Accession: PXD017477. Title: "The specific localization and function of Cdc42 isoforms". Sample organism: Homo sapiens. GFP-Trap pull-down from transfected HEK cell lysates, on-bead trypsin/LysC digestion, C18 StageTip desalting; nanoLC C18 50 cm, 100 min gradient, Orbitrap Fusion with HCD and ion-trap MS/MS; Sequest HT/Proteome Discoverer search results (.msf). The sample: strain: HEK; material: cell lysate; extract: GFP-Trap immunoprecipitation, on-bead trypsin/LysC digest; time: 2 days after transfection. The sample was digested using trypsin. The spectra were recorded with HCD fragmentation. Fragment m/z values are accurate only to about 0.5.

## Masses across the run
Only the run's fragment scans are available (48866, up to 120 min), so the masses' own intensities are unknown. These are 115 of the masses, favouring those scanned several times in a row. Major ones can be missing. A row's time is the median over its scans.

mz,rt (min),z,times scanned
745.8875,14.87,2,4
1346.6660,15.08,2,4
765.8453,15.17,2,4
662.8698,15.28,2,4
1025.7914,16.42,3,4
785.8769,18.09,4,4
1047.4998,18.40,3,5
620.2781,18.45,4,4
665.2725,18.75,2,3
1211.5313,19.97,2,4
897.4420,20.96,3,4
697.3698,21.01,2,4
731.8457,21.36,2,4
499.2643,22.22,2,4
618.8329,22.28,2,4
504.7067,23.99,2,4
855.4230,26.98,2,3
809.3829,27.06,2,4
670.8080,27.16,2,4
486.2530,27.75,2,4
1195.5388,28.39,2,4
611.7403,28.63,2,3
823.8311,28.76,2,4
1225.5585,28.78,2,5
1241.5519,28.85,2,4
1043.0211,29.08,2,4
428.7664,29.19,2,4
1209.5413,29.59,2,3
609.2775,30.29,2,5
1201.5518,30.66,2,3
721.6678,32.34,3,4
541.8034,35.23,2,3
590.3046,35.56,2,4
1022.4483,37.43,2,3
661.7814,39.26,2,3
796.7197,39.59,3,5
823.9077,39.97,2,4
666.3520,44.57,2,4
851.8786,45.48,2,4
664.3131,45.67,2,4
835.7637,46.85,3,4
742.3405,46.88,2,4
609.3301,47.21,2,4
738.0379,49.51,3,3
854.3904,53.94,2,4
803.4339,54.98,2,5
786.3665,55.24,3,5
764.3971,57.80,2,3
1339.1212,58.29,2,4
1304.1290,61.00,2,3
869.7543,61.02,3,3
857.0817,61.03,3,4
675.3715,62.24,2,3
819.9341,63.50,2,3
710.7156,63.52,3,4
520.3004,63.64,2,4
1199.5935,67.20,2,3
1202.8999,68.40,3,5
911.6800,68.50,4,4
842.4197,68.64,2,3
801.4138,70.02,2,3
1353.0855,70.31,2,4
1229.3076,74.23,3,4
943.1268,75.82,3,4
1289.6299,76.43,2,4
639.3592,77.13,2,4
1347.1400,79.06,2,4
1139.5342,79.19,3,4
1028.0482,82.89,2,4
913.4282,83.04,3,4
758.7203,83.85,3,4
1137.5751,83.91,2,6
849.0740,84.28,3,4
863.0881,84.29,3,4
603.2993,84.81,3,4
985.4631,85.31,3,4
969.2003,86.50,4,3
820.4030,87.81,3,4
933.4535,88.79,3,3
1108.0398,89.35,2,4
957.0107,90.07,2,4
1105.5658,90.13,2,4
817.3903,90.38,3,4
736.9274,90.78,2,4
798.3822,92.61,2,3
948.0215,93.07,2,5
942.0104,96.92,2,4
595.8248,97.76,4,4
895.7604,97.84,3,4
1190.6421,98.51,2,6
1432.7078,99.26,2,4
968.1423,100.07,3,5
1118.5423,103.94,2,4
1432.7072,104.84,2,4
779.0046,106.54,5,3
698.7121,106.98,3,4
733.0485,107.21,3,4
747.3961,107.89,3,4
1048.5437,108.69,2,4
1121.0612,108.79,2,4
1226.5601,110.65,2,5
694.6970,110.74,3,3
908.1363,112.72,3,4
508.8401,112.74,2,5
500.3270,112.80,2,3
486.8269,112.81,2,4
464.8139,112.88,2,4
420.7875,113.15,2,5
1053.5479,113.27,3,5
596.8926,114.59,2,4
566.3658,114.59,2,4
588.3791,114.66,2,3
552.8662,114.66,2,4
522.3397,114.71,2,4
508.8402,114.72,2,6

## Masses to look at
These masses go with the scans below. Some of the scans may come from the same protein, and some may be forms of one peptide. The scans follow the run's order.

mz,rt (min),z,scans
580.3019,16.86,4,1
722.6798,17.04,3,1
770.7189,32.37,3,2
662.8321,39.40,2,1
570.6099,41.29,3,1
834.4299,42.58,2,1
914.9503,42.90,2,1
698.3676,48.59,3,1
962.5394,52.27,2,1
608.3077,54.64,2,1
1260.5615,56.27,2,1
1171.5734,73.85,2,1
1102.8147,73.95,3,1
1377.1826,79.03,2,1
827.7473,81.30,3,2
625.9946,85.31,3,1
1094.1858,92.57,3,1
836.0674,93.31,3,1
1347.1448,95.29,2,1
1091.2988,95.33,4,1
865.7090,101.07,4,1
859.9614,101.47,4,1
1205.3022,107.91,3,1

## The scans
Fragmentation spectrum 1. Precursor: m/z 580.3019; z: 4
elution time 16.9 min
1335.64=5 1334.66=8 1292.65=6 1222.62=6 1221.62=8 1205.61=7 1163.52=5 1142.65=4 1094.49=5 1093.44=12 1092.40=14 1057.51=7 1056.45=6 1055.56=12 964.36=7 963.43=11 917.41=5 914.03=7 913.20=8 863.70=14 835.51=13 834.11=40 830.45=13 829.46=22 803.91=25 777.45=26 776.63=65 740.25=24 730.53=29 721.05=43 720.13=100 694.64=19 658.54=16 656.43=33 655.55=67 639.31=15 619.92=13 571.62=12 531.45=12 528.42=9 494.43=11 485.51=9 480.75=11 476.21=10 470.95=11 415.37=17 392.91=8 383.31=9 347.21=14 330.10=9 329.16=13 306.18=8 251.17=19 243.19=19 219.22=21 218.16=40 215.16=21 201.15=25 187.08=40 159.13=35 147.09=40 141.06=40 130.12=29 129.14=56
Annotated peaks: 147.09 [y1] | 829.46 [y7] | 415.37 [y7++] | 1055.56 [y9] | 528.42 [y9++] | 1142.65 [y10] | 720.13 [y13++] | 480.75 [y13+++] | 863.70 [y16++] | 913.20 [y17++] | 347.21 [b4] | 494.43 [b5] | 129.14 [y1-H2O] | 243.19 [y2-NH3] | 329.16 [b4-H2O] | 476.21 [b5-H2O] | 830.45 [y7 M+1] | 1056.45 [y9 M+1]
Peptide: TSSAFVGKTPEASPEPKDQTLK, probability 90%

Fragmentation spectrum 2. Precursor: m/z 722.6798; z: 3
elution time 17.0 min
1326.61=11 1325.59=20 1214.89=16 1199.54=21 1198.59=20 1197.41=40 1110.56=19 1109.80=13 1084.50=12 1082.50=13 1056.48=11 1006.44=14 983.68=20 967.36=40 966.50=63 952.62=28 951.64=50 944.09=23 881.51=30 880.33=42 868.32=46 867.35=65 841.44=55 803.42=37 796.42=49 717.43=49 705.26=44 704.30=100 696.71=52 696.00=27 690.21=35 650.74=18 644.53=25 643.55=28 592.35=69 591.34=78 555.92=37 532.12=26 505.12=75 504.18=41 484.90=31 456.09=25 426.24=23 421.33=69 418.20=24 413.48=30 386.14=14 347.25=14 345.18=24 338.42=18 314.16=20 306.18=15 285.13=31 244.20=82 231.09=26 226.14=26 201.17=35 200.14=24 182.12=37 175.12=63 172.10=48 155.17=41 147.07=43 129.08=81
Annotated peaks: 175.12 [y1] | 504.18 [y4] | 591.34 [y5] | 704.30 [y6] | 841.44 [y7] | 421.33 [y7++] | 1084.50 [y9] | 880.33 [b8] | 1082.50 [b10] | 1197.41 [b11] | 1325.59 [b12] | 705.26 [y6 M+1] | 881.51 [b8 M+1] | 1198.59 [b11 M+1] | 1326.61 [b12 M+1]
Peptide: YRGMGSLDAMDKHLSSQNR, probability 99%

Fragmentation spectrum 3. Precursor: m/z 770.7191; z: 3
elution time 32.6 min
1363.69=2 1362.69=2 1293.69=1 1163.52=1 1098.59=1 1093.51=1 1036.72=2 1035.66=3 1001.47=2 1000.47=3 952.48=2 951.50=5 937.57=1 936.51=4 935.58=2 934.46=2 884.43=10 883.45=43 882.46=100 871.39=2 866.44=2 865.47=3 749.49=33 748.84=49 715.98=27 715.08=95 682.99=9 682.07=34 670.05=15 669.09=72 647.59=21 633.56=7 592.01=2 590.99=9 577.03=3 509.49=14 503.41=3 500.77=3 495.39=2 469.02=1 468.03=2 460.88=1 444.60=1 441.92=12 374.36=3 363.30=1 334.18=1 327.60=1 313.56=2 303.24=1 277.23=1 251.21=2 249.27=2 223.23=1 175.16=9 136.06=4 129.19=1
Annotated peaks: no ion series assigned
Peptide: no confident match

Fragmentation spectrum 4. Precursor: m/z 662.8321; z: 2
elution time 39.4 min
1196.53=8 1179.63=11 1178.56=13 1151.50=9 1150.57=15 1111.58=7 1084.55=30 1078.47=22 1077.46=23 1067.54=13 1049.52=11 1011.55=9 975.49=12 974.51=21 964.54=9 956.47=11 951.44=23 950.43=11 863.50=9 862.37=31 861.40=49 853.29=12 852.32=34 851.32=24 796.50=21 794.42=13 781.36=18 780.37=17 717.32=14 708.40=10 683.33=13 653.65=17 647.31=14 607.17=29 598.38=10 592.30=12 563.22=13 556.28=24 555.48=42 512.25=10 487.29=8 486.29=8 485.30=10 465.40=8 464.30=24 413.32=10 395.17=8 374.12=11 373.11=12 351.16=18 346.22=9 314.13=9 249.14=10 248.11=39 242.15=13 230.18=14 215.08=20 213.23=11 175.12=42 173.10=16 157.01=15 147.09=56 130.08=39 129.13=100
Annotated peaks: 147.09 [y1] | 248.11 [y2] | 351.16 [y3] | 464.30 [y4] | 708.40 [y6] | 1011.55 [y8] | 215.08 [b2] | 314.13 [b3] | 861.40 [b7] | 974.51 [b8] | 1077.46 [b9] | 1178.56 [b10] | 129.13 [y1-H2O] | 230.18 [y2-H2O] | 956.47 [b8-H2O] | 1049.52 [a9] | 1150.57 [a10] | 465.40 [y4 M+1] | 862.37 [b7 M+1] | 975.49 [b8 M+1] | 1179.63 [b10 M+1]
Peptide: VDVFREDLCTK, probability 90%

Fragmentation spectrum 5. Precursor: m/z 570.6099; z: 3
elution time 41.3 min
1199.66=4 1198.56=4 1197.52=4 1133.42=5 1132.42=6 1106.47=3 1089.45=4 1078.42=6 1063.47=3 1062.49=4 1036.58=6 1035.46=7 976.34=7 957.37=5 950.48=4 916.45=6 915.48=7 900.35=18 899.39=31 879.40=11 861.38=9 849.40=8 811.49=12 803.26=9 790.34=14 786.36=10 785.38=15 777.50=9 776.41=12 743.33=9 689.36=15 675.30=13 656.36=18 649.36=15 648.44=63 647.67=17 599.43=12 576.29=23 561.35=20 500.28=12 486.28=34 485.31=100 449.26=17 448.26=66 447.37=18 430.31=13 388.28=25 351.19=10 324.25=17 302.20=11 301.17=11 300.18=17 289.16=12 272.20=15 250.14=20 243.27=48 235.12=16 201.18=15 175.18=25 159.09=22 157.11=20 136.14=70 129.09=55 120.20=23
Annotated peaks: 250.14 [y2] | 351.19 [y3] | 448.26 [y4] | 561.35 [y5] | 648.44 [y6] | 811.49 [y7] | 157.11 [b2] | 272.20 [b3] | 656.36 [b6] | 785.38 [b7] | 899.39 [b8] | 1062.49 [b9] | 430.31 [y4-H2O] | 576.29 [y10-H2O++] | 1132.42 [b10-NH3] | 129.09 [a2 or y1-H2O] | 136.14 [imm(Y)] | 449.26 [y4 M+1] | 649.36 [y6 M+1] | 900.35 [b8 M+1] | 1063.47 [b9 M+1] | 1133.42 [b10-NH3 M+1]
Peptide: GVDRIDENYSLPTCK, probability 90%

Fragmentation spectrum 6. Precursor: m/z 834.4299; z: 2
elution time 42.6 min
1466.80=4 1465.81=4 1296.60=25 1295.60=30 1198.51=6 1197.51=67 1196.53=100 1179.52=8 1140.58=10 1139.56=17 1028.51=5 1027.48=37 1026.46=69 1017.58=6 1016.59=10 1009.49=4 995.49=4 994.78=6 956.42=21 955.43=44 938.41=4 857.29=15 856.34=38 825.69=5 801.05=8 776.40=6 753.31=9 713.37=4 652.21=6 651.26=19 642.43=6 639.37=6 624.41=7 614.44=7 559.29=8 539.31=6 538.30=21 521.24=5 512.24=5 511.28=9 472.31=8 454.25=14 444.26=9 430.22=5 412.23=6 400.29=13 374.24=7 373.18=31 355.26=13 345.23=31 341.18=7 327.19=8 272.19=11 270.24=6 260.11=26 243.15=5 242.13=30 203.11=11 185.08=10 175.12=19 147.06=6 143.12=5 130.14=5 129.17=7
Annotated peaks: 538.30 [y4] | 639.37 [y5] | 753.31 [y6] | 856.34 [y7] | 955.43 [y8] | 1026.46 [y9] | 1139.56 [y10] | 1196.53 [y11] | 1295.60 [y12] | 203.11 [b2] | 260.11 [b3] | 373.18 [b4] | 472.31 [b5] | 642.43 [b7] | 713.37 [b8] | 521.24 [y4-NH3] | 938.41 [y8-NH3] | 1009.49 [y9-NH3] | 1179.52 [y11-NH3] | 185.08 [b2-H2O] | 242.13 [b3-H2O] | 355.26 [b4-H2O] | 454.25 [b5-H2O] | 511.28 [b6-H2O] | 624.41 [b7-H2O] | 345.23 [a4] | 444.26 [a5] | 614.44 [a7] | 175.12 [y1 or a2] | 374.24 [b4 M+1] | 539.31 [y4 M+1] | 857.29 [y7 M+1] | 956.42 [y8 M+1] | 1027.48 [y9 M+1] | 1140.58 [y10 M+1] | 1197.51 [y11 M+1] | 1296.60 [y12 M+1]
Peptide: TTGLVGLAVCNTPHER, probability 90%

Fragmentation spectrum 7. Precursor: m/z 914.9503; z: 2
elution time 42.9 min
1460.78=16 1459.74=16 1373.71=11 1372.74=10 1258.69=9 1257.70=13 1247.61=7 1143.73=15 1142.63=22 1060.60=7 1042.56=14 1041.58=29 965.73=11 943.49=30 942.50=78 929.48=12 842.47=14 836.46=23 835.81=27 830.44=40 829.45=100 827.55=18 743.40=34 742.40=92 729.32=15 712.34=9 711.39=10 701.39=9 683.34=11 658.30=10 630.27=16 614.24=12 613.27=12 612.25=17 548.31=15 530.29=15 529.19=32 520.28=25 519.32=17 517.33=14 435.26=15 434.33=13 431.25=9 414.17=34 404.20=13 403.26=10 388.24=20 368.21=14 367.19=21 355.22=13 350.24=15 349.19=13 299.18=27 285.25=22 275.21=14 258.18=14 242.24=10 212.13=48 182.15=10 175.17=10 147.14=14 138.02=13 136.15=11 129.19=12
Annotated peaks: 147.14 [y1] | 275.21 [y2] | 388.24 [y3] | 517.33 [y4] | 742.40 [y6] | 829.45 [y7] | 942.50 [y8] | 1041.58 [y9] | 1142.63 [y10] | 1257.70 [y11] | 1372.74 [y12] | 1459.74 [y13] | 835.81 [y15++] | 258.18 [y2-NH3] | 743.40 [y6 M+1] | 830.44 [y7 M+1] | 943.49 [y8 M+1] | 1042.56 [y9 M+1] | 1143.73 [y10 M+1] | 1258.69 [y11 M+1] | 1460.78 [y13 M+1]
Peptide: ASPNSDDTVLSPQELQK, probability 99%

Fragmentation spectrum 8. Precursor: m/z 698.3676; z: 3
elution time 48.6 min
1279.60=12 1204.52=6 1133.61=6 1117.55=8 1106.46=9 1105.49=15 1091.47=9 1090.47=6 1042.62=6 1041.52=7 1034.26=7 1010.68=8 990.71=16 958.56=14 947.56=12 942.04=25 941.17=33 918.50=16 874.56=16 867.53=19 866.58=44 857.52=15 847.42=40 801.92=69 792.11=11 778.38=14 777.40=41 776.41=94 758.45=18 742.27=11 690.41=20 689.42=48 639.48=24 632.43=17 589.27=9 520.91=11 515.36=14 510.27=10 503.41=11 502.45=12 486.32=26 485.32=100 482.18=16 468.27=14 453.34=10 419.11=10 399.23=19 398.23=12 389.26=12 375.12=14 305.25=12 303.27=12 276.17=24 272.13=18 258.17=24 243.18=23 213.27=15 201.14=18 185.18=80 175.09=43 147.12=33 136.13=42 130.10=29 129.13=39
Annotated peaks: 175.09 [y1] | 272.13 [y2] | 857.52 [y7] | 918.50 [y15++] | 258.17 [b2] | 389.26 [b6++] | 453.34 [b7++] | 510.27 [b8++] | 468.27 [b4-H2O or y4-H2O] | 136.13 [imm(Y)]
Peptide: KEEVYKQLMSELETLPR, probability 90%

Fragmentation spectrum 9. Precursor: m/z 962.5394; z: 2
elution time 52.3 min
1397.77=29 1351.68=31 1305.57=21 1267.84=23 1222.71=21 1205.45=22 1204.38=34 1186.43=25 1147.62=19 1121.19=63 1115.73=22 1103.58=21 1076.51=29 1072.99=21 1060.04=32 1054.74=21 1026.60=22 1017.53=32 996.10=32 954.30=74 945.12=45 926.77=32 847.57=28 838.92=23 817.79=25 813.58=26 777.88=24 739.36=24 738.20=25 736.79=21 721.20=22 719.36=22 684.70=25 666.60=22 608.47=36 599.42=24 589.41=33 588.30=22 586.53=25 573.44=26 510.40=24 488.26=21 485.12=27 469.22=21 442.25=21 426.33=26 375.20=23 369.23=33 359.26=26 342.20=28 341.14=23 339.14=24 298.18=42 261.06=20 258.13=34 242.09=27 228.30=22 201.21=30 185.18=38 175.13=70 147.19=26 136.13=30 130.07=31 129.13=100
Annotated peaks: 175.13 [y1] | 573.44 [y4] | 1186.43 [y10] | 185.18 [b2] | 298.18 [b3] | 510.40 [b5] | 738.20 [b7] | 1222.71 [b12] | 1351.68 [b13] | 442.25 [y3-NH3] | 1397.77 [y12-NH3] | 369.23 [a4]
Peptide: ALIVLNNLSVNAENQRR, probability 99%

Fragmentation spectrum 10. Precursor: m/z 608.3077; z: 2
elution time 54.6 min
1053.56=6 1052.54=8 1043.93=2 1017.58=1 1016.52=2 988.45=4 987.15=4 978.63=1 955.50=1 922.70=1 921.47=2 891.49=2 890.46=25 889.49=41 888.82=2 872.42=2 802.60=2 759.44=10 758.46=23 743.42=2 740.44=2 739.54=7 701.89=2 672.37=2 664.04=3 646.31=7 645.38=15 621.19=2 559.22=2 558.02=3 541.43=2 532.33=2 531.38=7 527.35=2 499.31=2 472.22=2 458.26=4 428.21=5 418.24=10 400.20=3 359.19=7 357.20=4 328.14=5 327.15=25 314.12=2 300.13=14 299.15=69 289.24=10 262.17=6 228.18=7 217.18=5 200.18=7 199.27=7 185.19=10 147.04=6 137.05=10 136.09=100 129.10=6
Annotated peaks: 147.04 [y1] | 289.24 [y3] | 418.24 [y4] | 531.38 [y5] | 645.38 [y6] | 758.46 [y7] | 889.49 [y8] | 1052.54 [y9] | 327.15 [b2] | 458.26 [b3] | 129.10 [y1-H2O] | 400.20 [y4-H2O] | 299.15 [a2] | 532.33 [y5 M+1] | 646.31 [y6 M+1] | 759.44 [y7 M+1] | 890.46 [y8 M+1] | 1053.56 [y9 M+1]
Peptide: YYMLNIEAAK, probability 99%

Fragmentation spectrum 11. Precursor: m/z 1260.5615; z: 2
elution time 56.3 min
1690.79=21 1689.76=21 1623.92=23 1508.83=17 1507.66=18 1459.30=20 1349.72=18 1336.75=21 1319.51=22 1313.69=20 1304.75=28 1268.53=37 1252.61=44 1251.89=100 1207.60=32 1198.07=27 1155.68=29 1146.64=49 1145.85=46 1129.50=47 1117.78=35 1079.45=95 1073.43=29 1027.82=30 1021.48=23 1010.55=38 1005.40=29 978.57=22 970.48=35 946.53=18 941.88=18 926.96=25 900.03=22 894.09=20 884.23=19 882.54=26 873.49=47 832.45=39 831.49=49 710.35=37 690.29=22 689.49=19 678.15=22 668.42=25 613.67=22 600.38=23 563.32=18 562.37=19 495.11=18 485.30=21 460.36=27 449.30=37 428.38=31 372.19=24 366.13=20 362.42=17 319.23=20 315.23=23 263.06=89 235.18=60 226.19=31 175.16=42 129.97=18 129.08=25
Annotated peaks: 175.16 [y1] | 460.36 [y4] | 710.35 [y6] | 873.49 [y7] | 1010.55 [y8] | 1336.75 [y10] | 1507.66 [y13] | 941.88 [y17++] | 970.48 [y18++] | 1079.45 [y20++] | 263.06 [b2] | 362.42 [b3] | 449.30 [b4] | 1155.68 [y9-H2O] | 562.37 [b5-H2O] | 235.18 [a2] | 1508.83 [y13 M+1]
Peptide: YVVSMGSCANGGGYYHYSYSVVR selected as M+1, probability 90%

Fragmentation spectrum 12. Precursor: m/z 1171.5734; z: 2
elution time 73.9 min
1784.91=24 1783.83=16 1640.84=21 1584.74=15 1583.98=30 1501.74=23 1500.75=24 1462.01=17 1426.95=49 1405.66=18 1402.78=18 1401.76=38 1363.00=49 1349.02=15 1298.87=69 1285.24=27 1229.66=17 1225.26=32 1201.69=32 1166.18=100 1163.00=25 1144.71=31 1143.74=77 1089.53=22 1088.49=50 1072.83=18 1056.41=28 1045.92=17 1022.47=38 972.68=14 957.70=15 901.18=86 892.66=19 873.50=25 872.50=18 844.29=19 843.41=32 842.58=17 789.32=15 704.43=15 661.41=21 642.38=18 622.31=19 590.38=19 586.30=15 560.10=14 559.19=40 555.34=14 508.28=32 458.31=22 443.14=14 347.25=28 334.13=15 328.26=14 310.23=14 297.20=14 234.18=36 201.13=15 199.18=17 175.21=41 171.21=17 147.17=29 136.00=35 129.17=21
Annotated peaks: 175.21 [y1] | 508.28 [y4] | 622.31 [y5] | 872.50 [y7] | 1088.49 [y9] | 1201.69 [y10] | 1401.76 [y12] | 1500.75 [y13] | 1783.83 [y16] | 892.66 [y16++] | 1072.83 [y19++] | 199.18 [b2] | 328.26 [b3] | 559.19 [b5] | 842.58 [b8] | 310.23 [b3-H2O] | 171.21 [a2] | 136.00 [imm(Y)] | 560.10 [b5 M+1] | 1089.53 [y9 M+1] | 1402.78 [y12 M+1] | 1501.74 [y13 M+1]
Peptide: TPEQCPSVVSLLSESYNPHVR, probability 90%

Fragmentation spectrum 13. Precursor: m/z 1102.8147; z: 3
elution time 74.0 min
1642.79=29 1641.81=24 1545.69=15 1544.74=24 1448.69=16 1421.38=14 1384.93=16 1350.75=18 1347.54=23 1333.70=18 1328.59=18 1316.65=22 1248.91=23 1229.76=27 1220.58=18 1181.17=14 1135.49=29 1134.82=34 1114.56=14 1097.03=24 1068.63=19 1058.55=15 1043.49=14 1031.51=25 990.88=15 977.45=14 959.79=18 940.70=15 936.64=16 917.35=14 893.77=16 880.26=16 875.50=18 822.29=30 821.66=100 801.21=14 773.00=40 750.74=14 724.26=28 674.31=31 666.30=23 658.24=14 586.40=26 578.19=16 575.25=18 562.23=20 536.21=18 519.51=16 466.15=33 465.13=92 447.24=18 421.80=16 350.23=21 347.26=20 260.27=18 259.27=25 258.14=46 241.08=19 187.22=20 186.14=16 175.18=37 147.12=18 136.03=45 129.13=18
Annotated peaks: 175.18 [y1] | 1316.65 [y12] | 1544.74 [y16] | 893.77 [y20++] | 658.24 [b9] | 1421.38 [b19] | 1043.49 [b29++] | 258.14 [y2-H2O] | 1641.81 [y18-NH3] | 1229.76 [y29-H2O++] | 241.08 [b4-H2O] | 1347.54 [b18-NH3] | 750.74 [b20-H2O++] | 187.22 [y3++ or b6++] | 773.00 [y27+++ or y16++] | 1545.69 [y16 M+1] | 1642.79 [y18-NH3 M+1]
Peptide: SGGGGGGNNNGGCCGGASGPAGGGGGGGPRTASRSTSPTR selected as M+2, probability 65% or SGGGGGGNNN[+0.9840]GGCCGGASGPAGGGGGGGPRTASRSTSPTR selected as M+1, probability 10% or anything else, probability 25%

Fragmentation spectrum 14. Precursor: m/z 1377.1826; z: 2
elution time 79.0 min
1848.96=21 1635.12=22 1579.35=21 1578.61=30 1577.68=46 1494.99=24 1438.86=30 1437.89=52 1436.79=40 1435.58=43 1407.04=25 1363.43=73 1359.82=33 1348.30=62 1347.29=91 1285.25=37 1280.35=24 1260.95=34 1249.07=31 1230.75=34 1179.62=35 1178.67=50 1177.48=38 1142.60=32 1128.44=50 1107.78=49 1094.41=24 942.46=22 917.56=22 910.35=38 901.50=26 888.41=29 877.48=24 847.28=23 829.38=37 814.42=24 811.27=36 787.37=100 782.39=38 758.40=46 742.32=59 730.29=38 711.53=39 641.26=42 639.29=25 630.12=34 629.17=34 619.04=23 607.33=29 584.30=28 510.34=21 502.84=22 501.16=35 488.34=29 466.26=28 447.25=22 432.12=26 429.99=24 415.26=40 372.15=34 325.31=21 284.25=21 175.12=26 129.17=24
Annotated peaks: 284.25 [y2] | 447.25 [y3] | 711.53 [y5] | 782.39 [y6] | 1107.78 [y9] | 1178.67 [y10] | 1363.43 [y12] | 1577.68 [y14] | 1848.96 [y17] | 129.17 [y1-H2O] | 901.50 [y7-H2O] | 888.41 [b7-NH3] | 877.48 [a7] | 1179.62 [y10 M+1] | 1578.61 [y14 M+1]
Peptide: YTLNNWLATVTLGQAGMHATYYHK, probability 90%

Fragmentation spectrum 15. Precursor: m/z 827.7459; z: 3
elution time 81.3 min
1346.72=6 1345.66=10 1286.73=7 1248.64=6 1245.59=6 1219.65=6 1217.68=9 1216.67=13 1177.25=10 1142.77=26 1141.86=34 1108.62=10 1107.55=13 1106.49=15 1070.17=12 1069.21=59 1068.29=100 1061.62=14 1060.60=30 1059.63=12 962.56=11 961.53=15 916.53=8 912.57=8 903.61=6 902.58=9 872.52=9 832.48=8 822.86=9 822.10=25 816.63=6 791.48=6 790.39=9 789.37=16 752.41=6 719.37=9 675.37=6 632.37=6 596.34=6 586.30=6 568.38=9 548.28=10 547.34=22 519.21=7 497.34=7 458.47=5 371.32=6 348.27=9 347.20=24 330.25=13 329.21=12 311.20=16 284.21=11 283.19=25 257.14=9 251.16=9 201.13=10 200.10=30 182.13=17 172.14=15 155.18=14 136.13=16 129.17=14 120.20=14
Annotated peaks: 547.34 [y4] | 675.37 [y5] | 789.37 [y6] | 902.58 [y7] | 1106.49 [y9] | 1219.65 [y10] | 1068.29 [y17++] | 1141.86 [y18++] | 1177.25 [y19++] | 200.10 [b2] | 347.20 [b3] | 182.13 [b2-H2O] | 1245.59 [b10-NH3] | 172.14 [a2] | 822.10 [parent-H2O+++] | 120.20 [imm(F)] | 548.28 [y4 M+1] | 903.61 [y7 M+1] | 1107.55 [y9 M+1]
Peptide: QAFPNTNRWFLTCINQPQFR, probability 90%

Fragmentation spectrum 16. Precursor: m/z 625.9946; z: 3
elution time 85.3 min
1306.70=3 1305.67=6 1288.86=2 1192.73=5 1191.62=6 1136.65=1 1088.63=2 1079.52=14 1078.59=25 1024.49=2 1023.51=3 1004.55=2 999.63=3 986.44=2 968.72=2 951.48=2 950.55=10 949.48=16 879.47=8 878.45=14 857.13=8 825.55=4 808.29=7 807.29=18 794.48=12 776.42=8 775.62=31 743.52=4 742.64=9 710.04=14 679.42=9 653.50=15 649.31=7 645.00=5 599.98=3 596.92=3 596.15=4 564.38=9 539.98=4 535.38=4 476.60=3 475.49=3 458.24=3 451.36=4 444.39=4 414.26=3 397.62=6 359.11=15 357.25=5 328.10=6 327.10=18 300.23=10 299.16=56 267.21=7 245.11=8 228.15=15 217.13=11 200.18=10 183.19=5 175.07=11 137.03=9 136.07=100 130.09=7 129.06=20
Against scan 10, the neutral mass is about 660.36 Da heavier. The peaks in common include scan 10's b2 and b3. Moved by the same mass: that scan's y3 to 949.48 (y8 here), y4 to 1078.59 (y9 here), y5 to 1191.62 (y10 here), y6 to 1305.67 (y11 here).
Annotated peaks: 175.07 [y1] | 451.36 [y3] | 564.38 [y4] | 679.42 [y5] | 878.45 [y7] | 949.48 [y8] | 475.49 [y8++] | 1078.59 [y9] | 539.98 [y9++] | 1191.62 [y10] | 1305.67 [y11] | 653.50 [y11++] | 710.04 [y12++] | 775.62 [y13++] | 857.13 [y14++] | 327.10 [b2] | 458.24 [b3] | 535.38 [b9++] | 299.16 [a2] | 136.07 [imm(Y)] | 879.47 [y7 M+1] | 950.55 [y8 M+1] | 1079.52 [y9 M+1] | 1192.73 [y10 M+1] | 1306.70 [y11 M+1]
Peptide: YYMLNIEAAKDLLYR, probability 99%

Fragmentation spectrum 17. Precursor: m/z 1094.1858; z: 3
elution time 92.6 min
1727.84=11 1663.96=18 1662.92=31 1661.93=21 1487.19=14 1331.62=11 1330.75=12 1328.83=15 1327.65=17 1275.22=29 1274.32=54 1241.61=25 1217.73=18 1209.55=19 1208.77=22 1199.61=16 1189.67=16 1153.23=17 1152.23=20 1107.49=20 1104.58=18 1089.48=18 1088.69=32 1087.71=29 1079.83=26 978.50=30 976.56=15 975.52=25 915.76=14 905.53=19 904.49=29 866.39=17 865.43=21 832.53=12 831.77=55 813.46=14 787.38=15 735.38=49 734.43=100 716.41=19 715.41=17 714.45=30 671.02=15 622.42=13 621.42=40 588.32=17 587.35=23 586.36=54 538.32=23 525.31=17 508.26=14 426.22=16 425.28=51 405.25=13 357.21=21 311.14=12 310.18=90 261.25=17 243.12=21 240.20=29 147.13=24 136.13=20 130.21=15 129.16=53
Annotated peaks: 147.13 [y1] | 310.18 [y2] | 425.28 [y3] | 538.32 [y4] | 904.49 [y8] | 975.52 [y9] | 1104.58 [y10] | 1241.61 [y11] | 671.02 [y12++] | 1087.71 [y19++] | 1152.23 [y20++] | 1330.75 [y23++] | 405.25 [b3] | 865.43 [b7] | 978.50 [b8] | 1107.49 [b9] | 1217.73 [b21++] | 129.16 [y1-H2O] | 1199.61 [y21-H2O++] | 240.20 [b2-H2O] | 621.42 [b5 or y11++] | 716.41 [b6-H2O or y6-H2O] | 734.43 [y6 or b6] | 1208.77 [y21++ or b21-H2O++] | 1274.32 [y22++ or b22++] | 136.13 [imm(Y)] | 426.22 [y3 M+1] | 905.53 [y8 M+1] | 976.56 [y9 M+1]
Peptide: KEFTDLMIEMEDQTNDVHEAGIPVLDYK, probability 99%

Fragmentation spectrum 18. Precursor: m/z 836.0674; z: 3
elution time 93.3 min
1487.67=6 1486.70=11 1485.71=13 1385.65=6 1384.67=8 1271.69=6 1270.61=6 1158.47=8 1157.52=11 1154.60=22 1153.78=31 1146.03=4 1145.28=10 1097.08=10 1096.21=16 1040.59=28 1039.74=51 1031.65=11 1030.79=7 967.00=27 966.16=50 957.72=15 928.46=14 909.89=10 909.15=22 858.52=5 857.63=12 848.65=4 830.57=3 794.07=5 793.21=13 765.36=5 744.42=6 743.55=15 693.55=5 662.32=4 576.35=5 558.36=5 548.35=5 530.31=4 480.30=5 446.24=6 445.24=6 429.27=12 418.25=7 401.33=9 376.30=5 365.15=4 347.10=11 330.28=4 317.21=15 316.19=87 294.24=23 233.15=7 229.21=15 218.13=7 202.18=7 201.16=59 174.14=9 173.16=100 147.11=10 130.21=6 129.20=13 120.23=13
Annotated peaks: 147.11 [y1] | 294.24 [y2] | 480.30 [y4] | 928.46 [y7] | 1157.52 [y9] | 1270.61 [y10] | 1384.67 [y11] | 1485.71 [y12] | 743.55 [y12++] | 857.63 [y14++] | 909.15 [y15++] | 966.16 [y16++] | 1039.74 [y17++] | 1096.21 [y18++] | 1153.78 [y19++] | 201.16 [b2] | 316.19 [b3] | 429.27 [b4] | 576.35 [b5] | 129.20 [y1-H2O] | 376.30 [y3-NH3] | 558.36 [b5-H2O] | 173.16 [a2] | 401.33 [a4] | 548.35 [a5] | 662.32 [a6] | 793.21 [y13++ or b7] | 120.23 [imm(F)] | 1158.47 [y9 M+1] | 1385.65 [y11 M+1] | 1486.70 [y12 M+1]
Peptide: SLDLFNCEVTNLNDYRESVFK, probability 90%

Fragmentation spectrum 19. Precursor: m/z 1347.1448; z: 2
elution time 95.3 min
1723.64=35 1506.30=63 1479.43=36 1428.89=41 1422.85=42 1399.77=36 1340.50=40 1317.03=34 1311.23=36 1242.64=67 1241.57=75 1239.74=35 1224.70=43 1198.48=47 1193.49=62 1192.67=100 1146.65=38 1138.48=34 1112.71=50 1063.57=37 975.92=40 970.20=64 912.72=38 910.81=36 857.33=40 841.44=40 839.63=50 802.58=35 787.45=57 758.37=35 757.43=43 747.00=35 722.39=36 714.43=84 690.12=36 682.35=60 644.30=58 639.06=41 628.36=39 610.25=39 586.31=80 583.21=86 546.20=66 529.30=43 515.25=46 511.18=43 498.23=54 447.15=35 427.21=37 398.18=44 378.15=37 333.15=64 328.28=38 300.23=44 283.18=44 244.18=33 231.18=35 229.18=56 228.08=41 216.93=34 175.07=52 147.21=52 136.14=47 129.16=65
Annotated peaks: 147.21 [y1] | 333.15 [y3] | 583.21 [y5] | 682.35 [y6] | 1192.67 [y11] | 1422.85 [y13] | 1479.43 [y14] | 1723.64 [y16] | 229.18 [b2] | 300.23 [b3] | 529.30 [b5] | 628.36 [b6] | 757.43 [b7] | 129.16 [y1-H2O] | 1193.49 [y11 M+1]
Peptide: IDATQVEVNPFGETPEGQVVCFDAK, probability 90%

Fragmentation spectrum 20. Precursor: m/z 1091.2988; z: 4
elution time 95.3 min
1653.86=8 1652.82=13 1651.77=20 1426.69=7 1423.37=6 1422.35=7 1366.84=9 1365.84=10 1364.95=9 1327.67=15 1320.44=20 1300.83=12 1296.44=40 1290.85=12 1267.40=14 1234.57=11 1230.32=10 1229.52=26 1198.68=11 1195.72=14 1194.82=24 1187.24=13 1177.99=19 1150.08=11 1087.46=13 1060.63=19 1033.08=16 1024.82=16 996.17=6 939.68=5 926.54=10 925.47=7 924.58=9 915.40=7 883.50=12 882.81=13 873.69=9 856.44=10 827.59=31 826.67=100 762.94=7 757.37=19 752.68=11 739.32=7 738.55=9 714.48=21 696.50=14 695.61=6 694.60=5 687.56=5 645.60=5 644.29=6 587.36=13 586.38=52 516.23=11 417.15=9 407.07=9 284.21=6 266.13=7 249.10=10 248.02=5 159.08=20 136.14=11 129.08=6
Annotated peaks: 586.38 [y5] | 1060.63 [y9] | 645.60 [y11++] | 826.67 [y15++] | 939.68 [y17++] | 996.17 [y18++] | 1024.82 [y19++] | 1364.95 [y25++] | 266.13 [b2] | 129.08 [y1-H2O] | 248.02 [b2-H2O] | 249.10 [b2-NH3] | 1290.85 [b22-H2O++] | 882.81 [b14++ or y16++] | 1234.57 [b21-NH3++ or b21-H2O++] | 1651.77 [y15 or b29++] | 136.14 [imm(Y)] | 159.08 [imm(W)] | 587.36 [y5 M+1]
Peptide: QHEDFVWLHDTLIETTDYAGLIIPPAPTKPDFDGPREK, probability 90%

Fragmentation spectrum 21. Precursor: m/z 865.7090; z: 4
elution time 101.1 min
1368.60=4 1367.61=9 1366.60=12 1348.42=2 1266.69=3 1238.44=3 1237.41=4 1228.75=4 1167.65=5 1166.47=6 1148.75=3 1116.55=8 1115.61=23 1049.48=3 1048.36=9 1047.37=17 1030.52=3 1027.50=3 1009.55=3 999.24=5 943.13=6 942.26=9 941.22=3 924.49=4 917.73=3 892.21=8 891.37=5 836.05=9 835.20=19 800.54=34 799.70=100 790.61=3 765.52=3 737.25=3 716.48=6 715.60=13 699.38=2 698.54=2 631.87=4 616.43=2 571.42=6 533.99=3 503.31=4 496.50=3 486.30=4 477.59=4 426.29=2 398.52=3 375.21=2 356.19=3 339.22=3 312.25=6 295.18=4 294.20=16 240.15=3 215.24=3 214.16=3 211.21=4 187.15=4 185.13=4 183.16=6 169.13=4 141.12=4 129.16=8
Annotated peaks: 571.42 [y5] | 715.60 [y13++] | 799.70 [y15++] | 835.20 [y16++] | 942.26 [y18++] | 1047.37 [y20++] | 426.29 [b5] | 765.52 [b8] | 1009.55 [b10] | 1237.41 [b12] | 1366.60 [b13] | 183.16 [b2-H2O] | 1238.44 [b12 M+1] | 1367.61 [b13 M+1]
Peptide: EAPAGPLEEDDLEPLTLAPAPAPRPPQDLIGLR selected as M+1, probability 50% or EAPAGPLEEDDLEPLTLAPAPAPRPPQ[+0.9840]DLIGLR, probability 35% or anything else, probability 15%

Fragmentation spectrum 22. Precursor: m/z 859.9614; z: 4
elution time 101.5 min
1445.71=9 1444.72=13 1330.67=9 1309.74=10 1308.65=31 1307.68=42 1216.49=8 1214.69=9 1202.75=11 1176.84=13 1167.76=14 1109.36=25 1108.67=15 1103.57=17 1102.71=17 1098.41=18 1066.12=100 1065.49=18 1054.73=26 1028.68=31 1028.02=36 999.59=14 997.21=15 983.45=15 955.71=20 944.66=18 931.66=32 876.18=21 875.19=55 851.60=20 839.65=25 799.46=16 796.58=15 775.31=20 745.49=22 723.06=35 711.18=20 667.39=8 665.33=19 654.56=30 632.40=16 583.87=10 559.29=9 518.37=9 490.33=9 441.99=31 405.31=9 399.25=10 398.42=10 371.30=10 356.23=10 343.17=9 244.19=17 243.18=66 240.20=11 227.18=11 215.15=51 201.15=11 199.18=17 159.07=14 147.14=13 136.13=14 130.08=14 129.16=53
Annotated peaks: 147.14 [y1] | 405.31 [y4] | 518.37 [y5] | 632.40 [y6] | 745.49 [y7] | 441.99 [y8++] | 983.45 [y9] | 1307.68 [y12] | 654.56 [y12++] | 839.65 [y15++] | 875.19 [y16++] | 583.87 [y16+++] | 931.66 [y17++] | 997.21 [y18++] | 1054.73 [y19++] | 1028.02 [y28+++] | 243.18 [b2] | 356.23 [b3] | 955.71 [b8] | 1102.71 [b9] | 1216.49 [b11] | 1444.72 [b13] | 723.06 [b13++] | 1065.49 [b19++] | 129.16 [y1-H2O] | 215.15 [a2] | 665.33 [y18+++ or b12++] | 711.18 [y13++ or b19+++] | 1308.65 [y12 M+1] | 1445.71 [b13 M+1]
Peptide: LELSENRIFGGLDMLAEKLPNLTHLNLSGNK, probability 99%

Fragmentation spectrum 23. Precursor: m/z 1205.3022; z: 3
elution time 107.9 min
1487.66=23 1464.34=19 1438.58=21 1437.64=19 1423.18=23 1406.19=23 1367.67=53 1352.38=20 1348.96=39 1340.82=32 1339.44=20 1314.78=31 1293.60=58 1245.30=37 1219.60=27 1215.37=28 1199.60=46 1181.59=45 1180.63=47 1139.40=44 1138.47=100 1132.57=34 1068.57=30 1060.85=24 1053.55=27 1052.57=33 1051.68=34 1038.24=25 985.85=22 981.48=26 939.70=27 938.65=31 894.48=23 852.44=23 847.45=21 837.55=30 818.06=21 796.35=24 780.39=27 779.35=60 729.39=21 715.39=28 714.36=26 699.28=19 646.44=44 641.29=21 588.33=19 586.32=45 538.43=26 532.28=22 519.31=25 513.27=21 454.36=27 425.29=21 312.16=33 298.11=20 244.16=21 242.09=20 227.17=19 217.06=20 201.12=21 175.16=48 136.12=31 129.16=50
Annotated peaks: 175.16 [y1] | 586.32 [y5] | 715.39 [y6] | 852.44 [y7] | 981.48 [y8] | 1052.57 [y9] | 1180.63 [y10] | 1293.60 [y11] | 818.06 [y14++] | 1423.18 [y25++] | 1487.66 [y26++] | 1138.47 [y30+++] | 201.12 [b2] | 298.11 [b3] | 1053.55 [y9 M+1]
Peptide: AEPDVKKLEDQLQGGQLEEVILQAEHELNLAR selected as M+1, probability 85% or anything else, probability 15%

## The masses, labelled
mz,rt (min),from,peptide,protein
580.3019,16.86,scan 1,TSSAFVGKTPEASPEPKDQTLK,PSMD1
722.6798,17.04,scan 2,YRGMGSLDAMDKHLSSQNR,IMPDH2
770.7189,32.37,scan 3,no label,-
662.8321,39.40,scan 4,VDVFREDLCTK,PSME1
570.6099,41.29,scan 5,GVDRIDENYSLPTCK,SEC23IP
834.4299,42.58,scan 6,TTGLVGLAVCNTPHER,NDUFA5
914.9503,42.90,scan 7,ASPNSDDTVLSPQELQK,ARMCX3
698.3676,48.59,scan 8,KEEVYKQLMSELETLPR,CCDC22
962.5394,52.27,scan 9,ALIVLNNLSVNAENQRR,ARMCX3
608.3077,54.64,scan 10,YYMLNIEAAK,SNX5
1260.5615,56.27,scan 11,YVVSMGSCANGGGYYHYSYSVVR selected as M+1,NDUFS7
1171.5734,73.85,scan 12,TPEQCPSVVSLLSESYNPHVR,PSMD1
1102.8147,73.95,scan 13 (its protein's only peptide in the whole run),SGGGGGGNNNGGCCGGASGPAGGGGGGGPRTASRSTSPTR selected as M+2 (uncertain),"FAM117B, if the peptide is right (rests on one peptide)"
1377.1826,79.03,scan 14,YTLNNWLATVTLGQAGMHATYYHK,TOMM40
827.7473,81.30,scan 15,QAFPNTNRWFLTCINQPQFR,EEF1G
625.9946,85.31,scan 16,YYMLNIEAAKDLLYR,SNX5
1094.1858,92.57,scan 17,KEFTDLMIEMEDQTNDVHEAGIPVLDYK,PLXNB2
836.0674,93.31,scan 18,SLDLFNCEVTNLNDYRESVFK,ANP32B
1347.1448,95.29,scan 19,IDATQVEVNPFGETPEGQVVCFDAK,SUCLG2
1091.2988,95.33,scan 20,QHEDFVWLHDTLIETTDYAGLIIPPAPTKPDFDGPREK,SNX5
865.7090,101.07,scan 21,EAPAGPLEEDDLEPLTLAPAPAPRPPQDLIGLR selected as M+1 (uncertain),SYMPK
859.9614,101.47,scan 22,LELSENRIFGGLDMLAEKLPNLTHLNLSGNK,ANP32B
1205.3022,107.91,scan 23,AEPDVKKLEDQLQGGQLEEVILQAEHELNLAR selected as M+1,NDUFA5

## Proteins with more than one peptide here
- Scans 1 and 12: 2 peptides of 26S proteasome non-ATPase regulatory subunit 1 (PSMD1, Q99460). These scans cover residues 303-324 and 629-649 of its 953 residues.
- Scans 6 and 23: 2 peptides of NADH dehydrogenase [ubiquinone] 1 alpha subcomplex subunit 5 (NDUFA5, Q16718). These scans cover residues 8-23 and 61-92 of its 116 residues.
- Scans 7 and 9: 2 peptides of Armadillo repeat-containing X-linked protein 3 (ARMCX3, Q9UH62). These scans cover residues 109-125 and 183-199 of its 379 residues.
- Scans 10, 16 and 20: 3 peptides of Sorting nexin-5 (SNX5, Q9Y5X3). These scans cover residues 68-105 and 297-311 of its 404 residues.
- Scans 18 and 22: 2 peptides of Acidic leucine-rich nuclear phosphoprotein 32 family member B (ANP32B, Q92688). These scans cover residues 69-99 and 117-137 of its 251 residues.